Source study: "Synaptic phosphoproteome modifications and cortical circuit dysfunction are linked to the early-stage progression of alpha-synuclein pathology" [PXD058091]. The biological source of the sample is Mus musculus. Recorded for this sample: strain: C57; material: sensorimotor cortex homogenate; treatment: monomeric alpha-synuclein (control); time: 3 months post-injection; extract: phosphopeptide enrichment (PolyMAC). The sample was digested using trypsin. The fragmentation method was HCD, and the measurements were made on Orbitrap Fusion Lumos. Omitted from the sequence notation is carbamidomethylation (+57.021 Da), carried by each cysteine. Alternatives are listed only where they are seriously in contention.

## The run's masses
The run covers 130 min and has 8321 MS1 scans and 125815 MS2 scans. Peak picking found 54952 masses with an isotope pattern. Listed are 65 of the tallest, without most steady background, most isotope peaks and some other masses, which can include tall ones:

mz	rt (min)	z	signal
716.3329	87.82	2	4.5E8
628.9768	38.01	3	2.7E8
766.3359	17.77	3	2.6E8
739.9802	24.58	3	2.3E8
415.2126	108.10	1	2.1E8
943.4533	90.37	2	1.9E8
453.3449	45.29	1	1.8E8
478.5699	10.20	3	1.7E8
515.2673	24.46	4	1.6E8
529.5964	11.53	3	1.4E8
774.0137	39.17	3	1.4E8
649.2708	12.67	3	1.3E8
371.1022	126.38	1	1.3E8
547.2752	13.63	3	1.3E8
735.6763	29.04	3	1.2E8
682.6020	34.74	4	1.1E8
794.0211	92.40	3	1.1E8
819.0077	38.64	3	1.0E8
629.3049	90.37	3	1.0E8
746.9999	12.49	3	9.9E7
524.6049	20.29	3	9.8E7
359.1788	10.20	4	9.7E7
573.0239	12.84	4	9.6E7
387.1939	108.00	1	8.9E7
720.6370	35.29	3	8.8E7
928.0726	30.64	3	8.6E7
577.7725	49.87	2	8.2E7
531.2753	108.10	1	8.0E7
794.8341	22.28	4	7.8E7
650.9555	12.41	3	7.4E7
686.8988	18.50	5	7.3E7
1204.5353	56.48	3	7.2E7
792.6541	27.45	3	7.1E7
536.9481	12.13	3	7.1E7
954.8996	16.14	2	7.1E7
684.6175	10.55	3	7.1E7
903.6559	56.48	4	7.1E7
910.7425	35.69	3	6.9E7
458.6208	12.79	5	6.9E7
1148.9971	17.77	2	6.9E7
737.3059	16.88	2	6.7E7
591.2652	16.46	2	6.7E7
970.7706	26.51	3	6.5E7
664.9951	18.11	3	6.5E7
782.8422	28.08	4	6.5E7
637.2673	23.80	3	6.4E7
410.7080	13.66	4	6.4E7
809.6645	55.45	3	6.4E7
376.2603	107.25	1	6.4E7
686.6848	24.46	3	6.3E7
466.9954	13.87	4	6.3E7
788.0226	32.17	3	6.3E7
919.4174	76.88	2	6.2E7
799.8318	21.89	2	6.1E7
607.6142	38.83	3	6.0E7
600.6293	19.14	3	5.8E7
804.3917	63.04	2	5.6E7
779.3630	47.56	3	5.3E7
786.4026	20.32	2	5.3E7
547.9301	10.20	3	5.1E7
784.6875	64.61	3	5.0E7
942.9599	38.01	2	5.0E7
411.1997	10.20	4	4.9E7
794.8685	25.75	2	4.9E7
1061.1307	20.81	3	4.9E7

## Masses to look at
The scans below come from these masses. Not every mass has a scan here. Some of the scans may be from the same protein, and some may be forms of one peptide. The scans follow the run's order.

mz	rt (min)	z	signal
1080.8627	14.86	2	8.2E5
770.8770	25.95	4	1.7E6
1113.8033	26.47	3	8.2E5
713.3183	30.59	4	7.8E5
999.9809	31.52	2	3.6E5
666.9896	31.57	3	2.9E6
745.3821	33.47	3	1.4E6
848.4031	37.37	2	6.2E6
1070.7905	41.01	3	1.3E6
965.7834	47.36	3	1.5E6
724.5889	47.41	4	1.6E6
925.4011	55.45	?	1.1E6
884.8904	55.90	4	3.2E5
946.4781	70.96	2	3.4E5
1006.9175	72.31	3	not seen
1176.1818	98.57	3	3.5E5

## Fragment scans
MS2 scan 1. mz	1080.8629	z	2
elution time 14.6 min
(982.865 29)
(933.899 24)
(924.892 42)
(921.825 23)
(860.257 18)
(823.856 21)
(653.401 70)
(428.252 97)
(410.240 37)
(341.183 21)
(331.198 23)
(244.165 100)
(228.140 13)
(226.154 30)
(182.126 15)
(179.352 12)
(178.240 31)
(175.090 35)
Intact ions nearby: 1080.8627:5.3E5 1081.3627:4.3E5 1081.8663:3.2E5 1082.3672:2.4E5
Matched peaks: no ion series assigned
Top hit: none found

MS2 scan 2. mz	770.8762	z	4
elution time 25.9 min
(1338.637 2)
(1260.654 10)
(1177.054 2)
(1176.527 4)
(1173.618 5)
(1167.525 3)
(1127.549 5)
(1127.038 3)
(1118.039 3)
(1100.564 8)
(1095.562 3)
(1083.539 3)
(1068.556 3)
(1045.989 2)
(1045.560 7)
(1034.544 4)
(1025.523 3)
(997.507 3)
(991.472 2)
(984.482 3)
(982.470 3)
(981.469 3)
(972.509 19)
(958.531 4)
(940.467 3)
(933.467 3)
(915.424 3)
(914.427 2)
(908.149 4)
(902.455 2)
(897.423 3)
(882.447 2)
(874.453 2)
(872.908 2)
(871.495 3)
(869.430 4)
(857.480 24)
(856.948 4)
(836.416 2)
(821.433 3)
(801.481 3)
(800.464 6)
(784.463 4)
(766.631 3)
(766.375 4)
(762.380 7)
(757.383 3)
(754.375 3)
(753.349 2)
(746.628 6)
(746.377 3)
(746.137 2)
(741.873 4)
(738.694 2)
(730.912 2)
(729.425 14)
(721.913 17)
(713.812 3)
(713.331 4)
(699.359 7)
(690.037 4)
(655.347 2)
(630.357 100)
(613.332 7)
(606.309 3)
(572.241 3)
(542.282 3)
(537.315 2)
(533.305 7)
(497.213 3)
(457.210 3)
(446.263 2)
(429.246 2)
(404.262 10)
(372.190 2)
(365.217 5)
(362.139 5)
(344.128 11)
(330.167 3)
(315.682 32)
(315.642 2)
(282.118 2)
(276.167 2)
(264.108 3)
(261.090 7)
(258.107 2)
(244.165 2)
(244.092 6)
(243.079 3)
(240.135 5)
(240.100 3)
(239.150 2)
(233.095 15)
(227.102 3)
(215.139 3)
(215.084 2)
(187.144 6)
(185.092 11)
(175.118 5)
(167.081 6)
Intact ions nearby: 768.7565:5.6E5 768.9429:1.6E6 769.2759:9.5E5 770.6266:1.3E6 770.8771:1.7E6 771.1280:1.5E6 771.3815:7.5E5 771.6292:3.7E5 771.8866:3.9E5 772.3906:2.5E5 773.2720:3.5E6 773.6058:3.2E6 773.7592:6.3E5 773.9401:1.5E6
Matched peaks: no ion series assigned
Top hit: unidentified

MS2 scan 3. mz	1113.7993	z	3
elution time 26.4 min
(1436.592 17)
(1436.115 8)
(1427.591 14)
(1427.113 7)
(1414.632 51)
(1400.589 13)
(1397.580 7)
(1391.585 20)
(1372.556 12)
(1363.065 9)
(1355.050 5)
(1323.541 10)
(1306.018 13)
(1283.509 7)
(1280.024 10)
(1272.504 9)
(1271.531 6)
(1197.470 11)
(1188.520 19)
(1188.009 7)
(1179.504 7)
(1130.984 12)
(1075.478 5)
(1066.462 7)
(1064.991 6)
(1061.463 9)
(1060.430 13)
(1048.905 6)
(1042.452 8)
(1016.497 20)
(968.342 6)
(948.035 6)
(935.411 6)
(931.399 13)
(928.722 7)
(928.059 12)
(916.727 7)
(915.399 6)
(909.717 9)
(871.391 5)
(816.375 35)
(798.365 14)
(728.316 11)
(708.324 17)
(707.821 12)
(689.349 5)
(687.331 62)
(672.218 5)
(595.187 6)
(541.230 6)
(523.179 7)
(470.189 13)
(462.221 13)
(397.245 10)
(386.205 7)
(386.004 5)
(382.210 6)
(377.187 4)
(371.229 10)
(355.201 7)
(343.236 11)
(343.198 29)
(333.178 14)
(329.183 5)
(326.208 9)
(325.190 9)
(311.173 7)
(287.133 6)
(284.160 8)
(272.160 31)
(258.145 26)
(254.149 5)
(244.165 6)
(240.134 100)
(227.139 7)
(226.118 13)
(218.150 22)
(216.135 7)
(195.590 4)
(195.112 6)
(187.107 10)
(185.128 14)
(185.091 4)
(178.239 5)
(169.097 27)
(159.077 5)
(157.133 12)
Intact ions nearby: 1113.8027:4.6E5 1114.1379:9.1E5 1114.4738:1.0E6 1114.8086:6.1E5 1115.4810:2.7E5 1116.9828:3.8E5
Matched peaks:
  157.133 internal-AL-CO
  159.077 internal-SA
  169.097 b2-H2O
  185.091 internal-PS
  185.128 internal-AL
  187.107 b2
  216.135 internal-SK
  218.150 y2
  226.118 internal-PQ
  240.134 b3-H2O
  254.149 internal-SAL-H2O
  258.145 b3
  272.160 internal-SAL
  287.133 y5-NH3^2
  333.178 y3
  343.198 internal-SALA
  343.236 a4
  355.201 internal-KPE
  371.229 b4
  462.221 y4
  470.189 internal-DEPQ
  687.331 y6
  707.821 y12^2
  708.324 y12^2+i
  798.365 y7-H2O
  816.375 y7
  871.391 y15-NH3^2
  931.399 y8
  935.411 y16-H2O^2
  1179.504 y20-NH3^2
  1188.009 y20^2
  1188.520 y20^2+i
  1280.024 y22-H3PO4^2
  1323.541 y23-H3PO4^2
  1400.589 y25-H3PO4^2
  1414.632 y12
  1436.115 y26-H3PO4^2
Top hit: VSALAGPSS(+79.97)DDENEEESKPEKEDEPQEDAK
Chance of being right: 0.60
Alternatives: VSALAGPSSDDENEEES(+79.97)KPEKEDEPQEDAK - 0.20; VSALAGPS(+79.97)SDDENEEESKPEKEDEPQEDAK - 0.20
The fragments leave the site open.

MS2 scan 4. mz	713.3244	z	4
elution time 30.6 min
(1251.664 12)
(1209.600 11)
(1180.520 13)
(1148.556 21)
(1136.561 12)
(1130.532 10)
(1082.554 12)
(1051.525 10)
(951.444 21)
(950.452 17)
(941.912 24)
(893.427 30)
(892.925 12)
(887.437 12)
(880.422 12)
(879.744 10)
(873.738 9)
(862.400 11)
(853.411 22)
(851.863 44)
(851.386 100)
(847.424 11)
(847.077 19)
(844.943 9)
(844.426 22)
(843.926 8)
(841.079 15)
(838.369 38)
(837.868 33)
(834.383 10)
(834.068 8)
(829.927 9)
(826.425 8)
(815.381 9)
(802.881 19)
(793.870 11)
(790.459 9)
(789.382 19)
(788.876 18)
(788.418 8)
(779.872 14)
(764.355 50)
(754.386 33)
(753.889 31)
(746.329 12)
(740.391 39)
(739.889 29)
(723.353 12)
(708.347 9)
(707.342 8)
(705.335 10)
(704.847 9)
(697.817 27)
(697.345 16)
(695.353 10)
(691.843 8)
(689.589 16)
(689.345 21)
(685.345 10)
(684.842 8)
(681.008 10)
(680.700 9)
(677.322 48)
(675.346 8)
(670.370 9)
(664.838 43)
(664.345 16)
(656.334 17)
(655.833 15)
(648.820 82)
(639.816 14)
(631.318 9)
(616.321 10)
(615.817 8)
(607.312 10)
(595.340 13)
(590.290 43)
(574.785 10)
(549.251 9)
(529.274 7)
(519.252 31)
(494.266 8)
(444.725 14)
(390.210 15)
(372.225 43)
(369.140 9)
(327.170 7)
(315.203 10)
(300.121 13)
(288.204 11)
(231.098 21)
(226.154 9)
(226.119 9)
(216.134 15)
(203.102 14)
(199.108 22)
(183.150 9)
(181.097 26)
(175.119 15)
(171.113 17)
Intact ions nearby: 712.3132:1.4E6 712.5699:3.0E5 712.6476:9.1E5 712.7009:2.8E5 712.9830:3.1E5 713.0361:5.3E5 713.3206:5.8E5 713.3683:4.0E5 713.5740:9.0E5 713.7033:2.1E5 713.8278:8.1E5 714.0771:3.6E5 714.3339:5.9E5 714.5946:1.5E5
Matched peaks:
  175.119 y1
  390.210 y3
  519.252 y4
  529.274 b9^2
  574.785 y11^2
  590.290 y5
  631.318 y12^2
  677.322 y6
  764.355 y7
  802.881 b14-H3PO4^2
  851.386 y8
  851.863 b14^2
  941.912 b16-H2O^2
  950.452 y9
  1148.556 y11
Top hit: LREQGTESRS(+79.97)ST(+79.97)PLPTVSSSAENTR
Chance of being right: 0.35
Alternatives: LREQGTESRSS(+79.97)T(+79.97)PLPTVSSSAENTR - 0.30; LREQGTESRS(+79.97)S(+79.97)TPLPTVSSSAENTR - 0.10; LREQGT(+79.97)ESRSST(+79.97)PLPTVSSSAENTR - 0.05
The fragments leave the site open.

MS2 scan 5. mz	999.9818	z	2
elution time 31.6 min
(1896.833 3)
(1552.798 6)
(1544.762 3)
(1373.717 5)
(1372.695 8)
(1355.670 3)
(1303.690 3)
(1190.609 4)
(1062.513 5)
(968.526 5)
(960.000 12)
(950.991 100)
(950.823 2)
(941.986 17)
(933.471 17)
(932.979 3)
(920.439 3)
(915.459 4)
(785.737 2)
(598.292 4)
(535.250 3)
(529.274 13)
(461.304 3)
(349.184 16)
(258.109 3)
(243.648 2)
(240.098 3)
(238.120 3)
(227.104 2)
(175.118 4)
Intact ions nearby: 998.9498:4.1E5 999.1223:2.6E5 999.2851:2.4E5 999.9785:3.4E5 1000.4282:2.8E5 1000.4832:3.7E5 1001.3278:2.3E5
Matched peaks:
  175.118 y1
  227.104 internal-EP
  349.184 y3
  529.274 b5
  535.250 y5
  598.292 b6-H3PO4
  915.459 y9-H2O
  920.439 b8-NH3
  933.471 y9
  950.991 prec-H3PO4^2
  968.526 b9-H3PO4
  1062.513 y10
  1190.609 y11
  1303.690 y12
  1372.695 y13-H3PO4
  1544.762 y15-H3PO4
  1552.798 b15-H3PO4
Top hit: LSRGDS(+79.97)LKEPTSIADSSR
Chance of being right: 0.99

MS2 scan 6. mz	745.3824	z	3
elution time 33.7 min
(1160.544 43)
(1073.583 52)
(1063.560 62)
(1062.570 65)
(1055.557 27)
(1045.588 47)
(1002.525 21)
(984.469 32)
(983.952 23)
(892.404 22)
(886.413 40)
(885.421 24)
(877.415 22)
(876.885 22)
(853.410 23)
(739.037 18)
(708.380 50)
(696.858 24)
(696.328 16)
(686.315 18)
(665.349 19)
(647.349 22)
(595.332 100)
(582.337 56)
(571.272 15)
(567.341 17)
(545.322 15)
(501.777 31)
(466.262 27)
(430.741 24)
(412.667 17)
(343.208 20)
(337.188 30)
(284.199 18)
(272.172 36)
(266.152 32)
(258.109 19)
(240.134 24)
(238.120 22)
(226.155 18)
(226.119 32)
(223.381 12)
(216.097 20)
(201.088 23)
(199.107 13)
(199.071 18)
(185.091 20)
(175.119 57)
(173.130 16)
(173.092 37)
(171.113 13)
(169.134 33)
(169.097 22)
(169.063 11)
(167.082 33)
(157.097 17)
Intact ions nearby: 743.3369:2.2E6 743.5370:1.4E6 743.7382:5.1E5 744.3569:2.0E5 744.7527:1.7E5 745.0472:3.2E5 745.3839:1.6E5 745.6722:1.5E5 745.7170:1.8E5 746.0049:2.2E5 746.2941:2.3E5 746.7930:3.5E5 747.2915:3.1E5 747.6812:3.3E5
Matched peaks:
  175.119 y1
  240.134 internal-APA
  266.152 internal-PPA
  272.172 y2
  337.188 internal-PPAA
  343.208 y3
  430.741 b9^2
  466.262 b10^2
  501.777 b11^2
  582.337 y6
  595.332 b6
  708.380 y8-H3PO4
  739.037 prec-H2O^3
  1045.588 a12
  1062.570 y12-H3PO4
  1073.583 b12
  1160.544 y12
Top hit: RAPAAQPPAAAAPSAVGS(+79.97)PAAAPR as its M+1 isotope
Chance of being right: 0.90

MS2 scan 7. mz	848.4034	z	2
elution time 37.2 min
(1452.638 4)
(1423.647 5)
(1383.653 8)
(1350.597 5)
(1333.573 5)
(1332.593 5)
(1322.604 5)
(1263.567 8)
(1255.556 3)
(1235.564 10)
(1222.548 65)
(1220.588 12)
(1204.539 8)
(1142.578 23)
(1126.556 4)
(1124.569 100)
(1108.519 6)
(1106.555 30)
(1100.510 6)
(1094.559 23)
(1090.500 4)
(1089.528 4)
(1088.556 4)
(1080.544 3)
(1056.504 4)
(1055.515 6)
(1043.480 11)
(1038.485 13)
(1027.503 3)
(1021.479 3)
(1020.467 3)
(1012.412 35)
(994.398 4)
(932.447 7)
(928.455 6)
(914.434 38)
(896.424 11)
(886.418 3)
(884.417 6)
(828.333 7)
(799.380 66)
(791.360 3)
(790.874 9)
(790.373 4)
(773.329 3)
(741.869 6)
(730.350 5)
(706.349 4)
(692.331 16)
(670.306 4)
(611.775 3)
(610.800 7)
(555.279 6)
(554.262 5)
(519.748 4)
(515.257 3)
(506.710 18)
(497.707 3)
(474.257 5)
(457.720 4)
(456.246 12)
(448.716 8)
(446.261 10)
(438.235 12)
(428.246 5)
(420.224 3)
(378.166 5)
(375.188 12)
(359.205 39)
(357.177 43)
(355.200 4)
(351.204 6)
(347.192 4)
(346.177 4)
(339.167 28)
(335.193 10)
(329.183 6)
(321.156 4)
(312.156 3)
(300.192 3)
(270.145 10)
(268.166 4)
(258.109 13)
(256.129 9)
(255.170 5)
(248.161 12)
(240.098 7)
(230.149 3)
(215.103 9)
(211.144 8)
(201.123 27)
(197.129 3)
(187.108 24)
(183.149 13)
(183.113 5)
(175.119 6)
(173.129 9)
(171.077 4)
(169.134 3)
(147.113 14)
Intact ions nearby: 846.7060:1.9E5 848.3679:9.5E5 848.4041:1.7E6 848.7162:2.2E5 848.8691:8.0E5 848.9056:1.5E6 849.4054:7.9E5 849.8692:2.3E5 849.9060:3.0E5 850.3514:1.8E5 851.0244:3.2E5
Matched peaks:
  169.134 internal-VP-CO
  173.129 a2
  175.119 y1
  183.113 b2-H2O
  183.149 internal-PL-CO
  187.108 internal-SV
  197.129 internal-VP
  201.123 b2
  211.144 internal-PL
  270.145 b3-H2O
  347.192 a4
  355.200 internal-LPSG
  357.177 b4-H2O
  359.205 y3
  375.188 b4
  446.261 a5
  456.246 b5-H2O
  457.720 y10-H3PO4^2
  474.257 b5
  497.707 y10-H2O^2
  506.710 y10^2
  515.257 y5-H3PO4
  611.775 y12^2
  730.350 y8-H3PO4
  828.333 y8
  914.434 y10-H3PO4
  994.398 y10-H2O
  1012.412 y10
  1124.569 y12-H3PO4
  1204.539 y12-H2O
  1222.548 y12
Top hit: VTSSVPLPSGGTSS(+79.97)PSR
Chance of being right: 0.85
Alternatives: VTSSVPLPSGGTS(+79.97)SPSR - 0.10
The fragments leave the site open.

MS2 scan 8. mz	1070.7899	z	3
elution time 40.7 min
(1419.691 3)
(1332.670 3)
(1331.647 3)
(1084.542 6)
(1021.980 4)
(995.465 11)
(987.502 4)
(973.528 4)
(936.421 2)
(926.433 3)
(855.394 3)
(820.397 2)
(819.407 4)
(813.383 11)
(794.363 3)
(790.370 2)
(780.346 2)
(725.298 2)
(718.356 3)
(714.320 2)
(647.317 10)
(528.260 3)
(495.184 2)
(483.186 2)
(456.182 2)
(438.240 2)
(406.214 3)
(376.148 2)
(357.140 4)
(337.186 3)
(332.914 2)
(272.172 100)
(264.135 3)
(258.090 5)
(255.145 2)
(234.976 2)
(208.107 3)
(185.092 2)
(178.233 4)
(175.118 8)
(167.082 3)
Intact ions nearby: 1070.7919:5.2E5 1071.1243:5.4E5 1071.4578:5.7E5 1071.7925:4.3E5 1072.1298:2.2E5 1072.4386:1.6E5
Matched peaks:
  167.082 internal-SP-H2O
  175.118 y1
  185.092 internal-SP
  255.145 y2-NH3
  258.090 internal-PC
  272.172 y2
  337.186 internal-PPAA
  357.140 internal-PSGD
  376.148 internal-PYD
  528.260 b5
  647.317 y5
  718.356 y6
  819.407 y7
  855.394 b8
  926.433 b9
  987.502 y9
  995.465 b10-H3PO4
  1084.542 y10
  1331.647 b14-H3PO4
Top hit: AAKPCPTEAS(+79.97)PPAASPSGDSS(+79.97)PPATAPYDPR
Chance of being right: 0.45
Alternatives: AAKPCPTEAS(+79.97)PPAAS(+79.97)PSGDSSPPATAPYDPR - 0.20; AAKPCPTEAS(+79.97)PPAASPSGDS(+79.97)SPPATAPYDPR - 0.10; AAKPCPTEAS(+79.97)PPAASPS(+79.97)GDSSPPATAPYDPR - 0.05
The fragments leave the site open.

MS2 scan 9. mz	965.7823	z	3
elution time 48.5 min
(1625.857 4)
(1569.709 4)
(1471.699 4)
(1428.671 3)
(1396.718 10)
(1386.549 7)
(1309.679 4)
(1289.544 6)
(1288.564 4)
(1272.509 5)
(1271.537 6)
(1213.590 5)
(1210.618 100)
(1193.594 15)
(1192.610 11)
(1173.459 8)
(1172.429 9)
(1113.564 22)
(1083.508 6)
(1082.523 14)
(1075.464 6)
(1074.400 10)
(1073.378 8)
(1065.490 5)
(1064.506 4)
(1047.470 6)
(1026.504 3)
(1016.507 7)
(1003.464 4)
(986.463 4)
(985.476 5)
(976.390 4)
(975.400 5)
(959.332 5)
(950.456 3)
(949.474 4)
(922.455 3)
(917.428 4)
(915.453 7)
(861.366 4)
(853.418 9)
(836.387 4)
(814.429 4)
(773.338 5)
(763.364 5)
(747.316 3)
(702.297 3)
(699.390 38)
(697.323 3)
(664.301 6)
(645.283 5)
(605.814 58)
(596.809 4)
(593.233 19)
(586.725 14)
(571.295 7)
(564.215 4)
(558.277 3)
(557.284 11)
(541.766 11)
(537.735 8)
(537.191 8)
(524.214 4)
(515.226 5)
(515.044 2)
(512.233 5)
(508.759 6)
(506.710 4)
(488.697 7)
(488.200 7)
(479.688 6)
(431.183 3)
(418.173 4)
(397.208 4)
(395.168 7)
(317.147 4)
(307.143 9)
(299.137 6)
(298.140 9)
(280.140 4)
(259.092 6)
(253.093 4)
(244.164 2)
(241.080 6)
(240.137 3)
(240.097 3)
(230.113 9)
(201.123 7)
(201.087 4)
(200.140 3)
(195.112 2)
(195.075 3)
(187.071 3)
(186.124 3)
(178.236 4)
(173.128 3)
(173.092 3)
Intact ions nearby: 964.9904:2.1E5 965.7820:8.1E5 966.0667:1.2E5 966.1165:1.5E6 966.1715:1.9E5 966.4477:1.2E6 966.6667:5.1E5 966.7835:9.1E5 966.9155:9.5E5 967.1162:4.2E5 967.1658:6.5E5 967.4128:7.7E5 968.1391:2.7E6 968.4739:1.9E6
Matched peaks:
  173.128 internal-IS-CO
  195.112 internal-PP
  201.123 internal-IS
  253.093 internal-HD
  280.140 b3
  395.168 b4
  397.208 internal-PPTT
  431.183 b9-H3PO4^2
  488.200 b10-H3PO4^2
  508.759 y9^2
  512.233 internal-PPTTD
  524.214 b5
  537.191 b10^2
  537.735 b11-H3PO4^2
  557.284 y10^2
  586.725 b11^2
  593.233 b6-H3PO4
  596.809 y11-H2O^2
  605.814 y11^2
  699.390 y6
  747.316 b8-H3PO4
  814.429 y7
  861.366 b9-H3PO4
  915.453 y8
  959.332 b9
  975.400 b10-H3PO4
  1016.507 y9
  1073.378 b10
  1113.564 y10
  1172.429 b11
  1192.610 y11-H2O
  1193.594 y11-NH3
  1210.618 y11
  1288.564 b13-H3PO4
  1309.679 y12
  1386.549 b13
  1396.718 y13
Top hit: AAHDES(+79.97)PGNNVVDISVPPTTDGQRPNK
Chance of being right: 0.99

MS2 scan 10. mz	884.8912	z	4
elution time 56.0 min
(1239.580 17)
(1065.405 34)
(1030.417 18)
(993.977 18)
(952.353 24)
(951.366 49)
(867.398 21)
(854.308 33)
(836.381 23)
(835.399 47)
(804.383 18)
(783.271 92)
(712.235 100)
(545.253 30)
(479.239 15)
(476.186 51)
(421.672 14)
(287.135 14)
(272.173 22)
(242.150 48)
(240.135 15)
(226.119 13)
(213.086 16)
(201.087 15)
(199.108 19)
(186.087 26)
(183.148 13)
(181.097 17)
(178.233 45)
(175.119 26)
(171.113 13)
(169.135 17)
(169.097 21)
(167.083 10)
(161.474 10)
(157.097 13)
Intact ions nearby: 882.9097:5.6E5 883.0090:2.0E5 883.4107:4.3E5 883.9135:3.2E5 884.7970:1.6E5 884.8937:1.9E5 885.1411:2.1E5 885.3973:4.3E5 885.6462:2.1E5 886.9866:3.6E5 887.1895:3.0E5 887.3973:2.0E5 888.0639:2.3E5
Matched peaks:
  169.097 internal-PA
  171.113 internal-LG
  175.119 y1
  181.097 internal-PT-H2O
  186.087 internal-GQ
  199.108 internal-PT
  226.119 internal-GPA
  240.135 internal-PAA
  242.150 b2
  287.135 internal-GQT
  476.186 y8^2
  712.235 y5
  783.271 y6
  854.308 y7
  951.366 y8
  1065.405 y10
Top hit: LQLGTSQEGQGQTGSHGELLT(+79.97)PTAGGPAAGCCCR
Chance of being right: 0.20
Alternatives: LQLGTS(+79.97)QEGQGQTGSHGELLTPTAGGPAAGCCCR - 0.10; LQLGTSQEGQGQTGS(+79.97)HGELLTPTAGGPAAGCCCR - 0.10; LQLGT(+79.97)SQEGQGQTGSHGELLTPTAGGPAAGCCCR - 0.05
The fragments leave the site open.

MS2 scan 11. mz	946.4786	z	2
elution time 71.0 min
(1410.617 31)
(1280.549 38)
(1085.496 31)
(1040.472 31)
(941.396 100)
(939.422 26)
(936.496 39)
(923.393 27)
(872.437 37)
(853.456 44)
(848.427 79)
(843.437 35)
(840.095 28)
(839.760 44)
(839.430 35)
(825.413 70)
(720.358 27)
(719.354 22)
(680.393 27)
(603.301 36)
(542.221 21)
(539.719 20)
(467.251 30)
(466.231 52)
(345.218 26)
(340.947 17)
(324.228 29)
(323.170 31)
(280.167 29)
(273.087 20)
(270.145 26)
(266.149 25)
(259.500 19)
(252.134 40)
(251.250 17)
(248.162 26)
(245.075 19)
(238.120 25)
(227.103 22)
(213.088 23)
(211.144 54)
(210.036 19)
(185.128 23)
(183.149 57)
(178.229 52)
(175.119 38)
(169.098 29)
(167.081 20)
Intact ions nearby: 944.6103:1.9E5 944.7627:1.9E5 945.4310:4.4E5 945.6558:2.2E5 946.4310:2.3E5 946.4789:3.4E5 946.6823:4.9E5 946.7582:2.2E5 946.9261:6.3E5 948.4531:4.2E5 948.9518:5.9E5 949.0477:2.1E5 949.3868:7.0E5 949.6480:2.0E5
Matched peaks:
  185.128 b2
  248.162 y2
  345.218 y3
  843.437 y9-H3PO4
  923.393 y9-H2O
  941.396 y9
  1040.472 y10
  1280.549 y12-NH3
Top hit: ALSPLLQEVPSASSS(+79.97)PTK
Chance of being right: 0.55
Alternatives: ALSPLLQEVPSASS(+79.97)SPTK - 0.20; ALSPLLQEVPSAS(+79.97)SSPTK - 0.15
The fragments leave the site open.

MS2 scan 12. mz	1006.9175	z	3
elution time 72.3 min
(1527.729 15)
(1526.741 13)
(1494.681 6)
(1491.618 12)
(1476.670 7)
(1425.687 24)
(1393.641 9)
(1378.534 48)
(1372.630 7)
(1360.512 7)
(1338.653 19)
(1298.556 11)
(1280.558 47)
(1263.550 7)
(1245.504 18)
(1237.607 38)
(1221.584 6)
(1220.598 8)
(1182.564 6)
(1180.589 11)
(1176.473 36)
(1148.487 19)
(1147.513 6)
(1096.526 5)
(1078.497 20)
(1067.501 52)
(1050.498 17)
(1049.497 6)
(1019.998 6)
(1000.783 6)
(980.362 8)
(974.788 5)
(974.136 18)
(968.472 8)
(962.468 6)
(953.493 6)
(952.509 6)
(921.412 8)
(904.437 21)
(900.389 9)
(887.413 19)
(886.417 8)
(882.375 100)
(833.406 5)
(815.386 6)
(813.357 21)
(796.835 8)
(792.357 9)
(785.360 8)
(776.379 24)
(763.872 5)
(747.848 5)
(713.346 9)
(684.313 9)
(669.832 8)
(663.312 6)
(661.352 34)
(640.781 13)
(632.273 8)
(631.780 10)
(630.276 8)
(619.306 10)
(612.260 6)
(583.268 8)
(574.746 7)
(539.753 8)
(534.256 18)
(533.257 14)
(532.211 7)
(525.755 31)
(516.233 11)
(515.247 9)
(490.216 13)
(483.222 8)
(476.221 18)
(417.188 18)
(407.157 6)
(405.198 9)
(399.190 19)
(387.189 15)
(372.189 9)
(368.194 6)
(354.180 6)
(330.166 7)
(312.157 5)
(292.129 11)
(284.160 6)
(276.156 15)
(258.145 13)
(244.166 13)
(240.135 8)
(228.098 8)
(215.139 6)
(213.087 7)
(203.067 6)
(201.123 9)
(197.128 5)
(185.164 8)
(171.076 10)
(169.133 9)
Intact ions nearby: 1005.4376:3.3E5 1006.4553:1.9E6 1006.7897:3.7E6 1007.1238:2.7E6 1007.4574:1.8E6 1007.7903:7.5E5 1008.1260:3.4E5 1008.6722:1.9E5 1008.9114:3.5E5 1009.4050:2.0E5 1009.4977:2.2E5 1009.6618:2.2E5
Matched peaks: no ion series assigned
Top hit: unidentified

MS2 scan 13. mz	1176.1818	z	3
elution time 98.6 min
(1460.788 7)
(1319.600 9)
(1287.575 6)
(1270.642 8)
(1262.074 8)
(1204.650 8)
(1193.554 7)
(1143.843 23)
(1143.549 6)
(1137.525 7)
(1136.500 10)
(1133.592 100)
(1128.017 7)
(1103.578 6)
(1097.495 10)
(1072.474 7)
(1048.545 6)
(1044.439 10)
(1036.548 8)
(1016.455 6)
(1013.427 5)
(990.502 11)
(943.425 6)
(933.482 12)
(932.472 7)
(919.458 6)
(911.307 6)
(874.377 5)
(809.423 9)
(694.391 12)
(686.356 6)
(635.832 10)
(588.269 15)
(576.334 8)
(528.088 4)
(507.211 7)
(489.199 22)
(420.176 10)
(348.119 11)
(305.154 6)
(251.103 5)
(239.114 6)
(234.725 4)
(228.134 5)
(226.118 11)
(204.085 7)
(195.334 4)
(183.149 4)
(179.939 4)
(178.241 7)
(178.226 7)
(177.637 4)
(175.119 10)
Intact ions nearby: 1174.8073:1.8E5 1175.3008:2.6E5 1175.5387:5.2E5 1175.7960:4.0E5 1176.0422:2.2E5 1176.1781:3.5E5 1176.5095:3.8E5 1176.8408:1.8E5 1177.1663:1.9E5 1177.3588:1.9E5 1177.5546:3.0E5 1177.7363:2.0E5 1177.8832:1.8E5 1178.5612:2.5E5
Matched peaks:
  175.119 y1
  228.134 internal-NI
  239.114 internal-TH
  251.103 internal-YS
  420.176 b3
  489.199 b4-H2O
  507.211 b4
  588.269 b5-H2O
  635.832 y11^2
  686.356 y12^2
  694.391 y6
  809.423 y7
  1016.455 a8
  1036.548 y9
  1044.439 b8
  1133.592 y10
  1136.500 y20-H3PO4^2
  1270.642 y11
Top hit: (+42.01)-VDYSVWDHIEVS(+79.97)DDEDETHPNIDTASLFR
Chance of being right: 0.85

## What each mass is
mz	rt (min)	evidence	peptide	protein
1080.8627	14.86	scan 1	not assigned	-
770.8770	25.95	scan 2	not assigned	-
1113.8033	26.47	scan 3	VSALAGPSS(+79.97)DDENEEESKPEKEDEPQEDAK (site uncertain)	Hectd1
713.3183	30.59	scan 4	LREQGTESRS(+79.97)ST(+79.97)PLPTVSSSAENTR (site uncertain)	Tmpo
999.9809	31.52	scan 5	LSRGDS(+79.97)LKEPTSIADSSR	Zdhhc5
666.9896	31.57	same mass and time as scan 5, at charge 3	LSRGDS(+79.97)LKEPTSIADSSR	Zdhhc5
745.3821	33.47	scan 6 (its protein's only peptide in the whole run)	RAPAAQPPAAAAPSAVGS(+79.97)PAAAPR as its M+1 isotope	Chchd2 (rests on one peptide)
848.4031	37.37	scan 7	VTSSVPLPSGGTSS(+79.97)PSR (site uncertain)	Snx17
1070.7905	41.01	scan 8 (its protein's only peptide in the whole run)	AAKPCPTEAS(+79.97)PPAASPSGDSS(+79.97)PPATAPYDPR (only a guess)	Zc3h4, if the peptide is right (rests on one peptide)
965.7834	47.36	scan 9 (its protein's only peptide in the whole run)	AAHDES(+79.97)PGNNVVDISVPPTTDGQRPNK	Rab11b (rests on one peptide)
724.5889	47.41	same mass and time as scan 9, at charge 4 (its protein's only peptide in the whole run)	AAHDES(+79.97)PGNNVVDISVPPTTDGQRPNK	Rab11b (rests on one peptide)
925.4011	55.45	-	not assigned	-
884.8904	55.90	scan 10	LQLGTSQEGQGQTGSHGELLT(+79.97)PTAGGPAAGCCCR (only a guess)	Camk1, if the peptide is right
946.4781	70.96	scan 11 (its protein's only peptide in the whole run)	ALSPLLQEVPSASSS(+79.97)PTK (site uncertain)	Pcdh17 (rests on one peptide)
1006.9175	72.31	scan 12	not assigned	-
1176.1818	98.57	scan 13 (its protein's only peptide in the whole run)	(+42.01)-VDYSVWDHIEVS(+79.97)DDEDETHPNIDTASLFR	Cdc37 (rests on one peptide)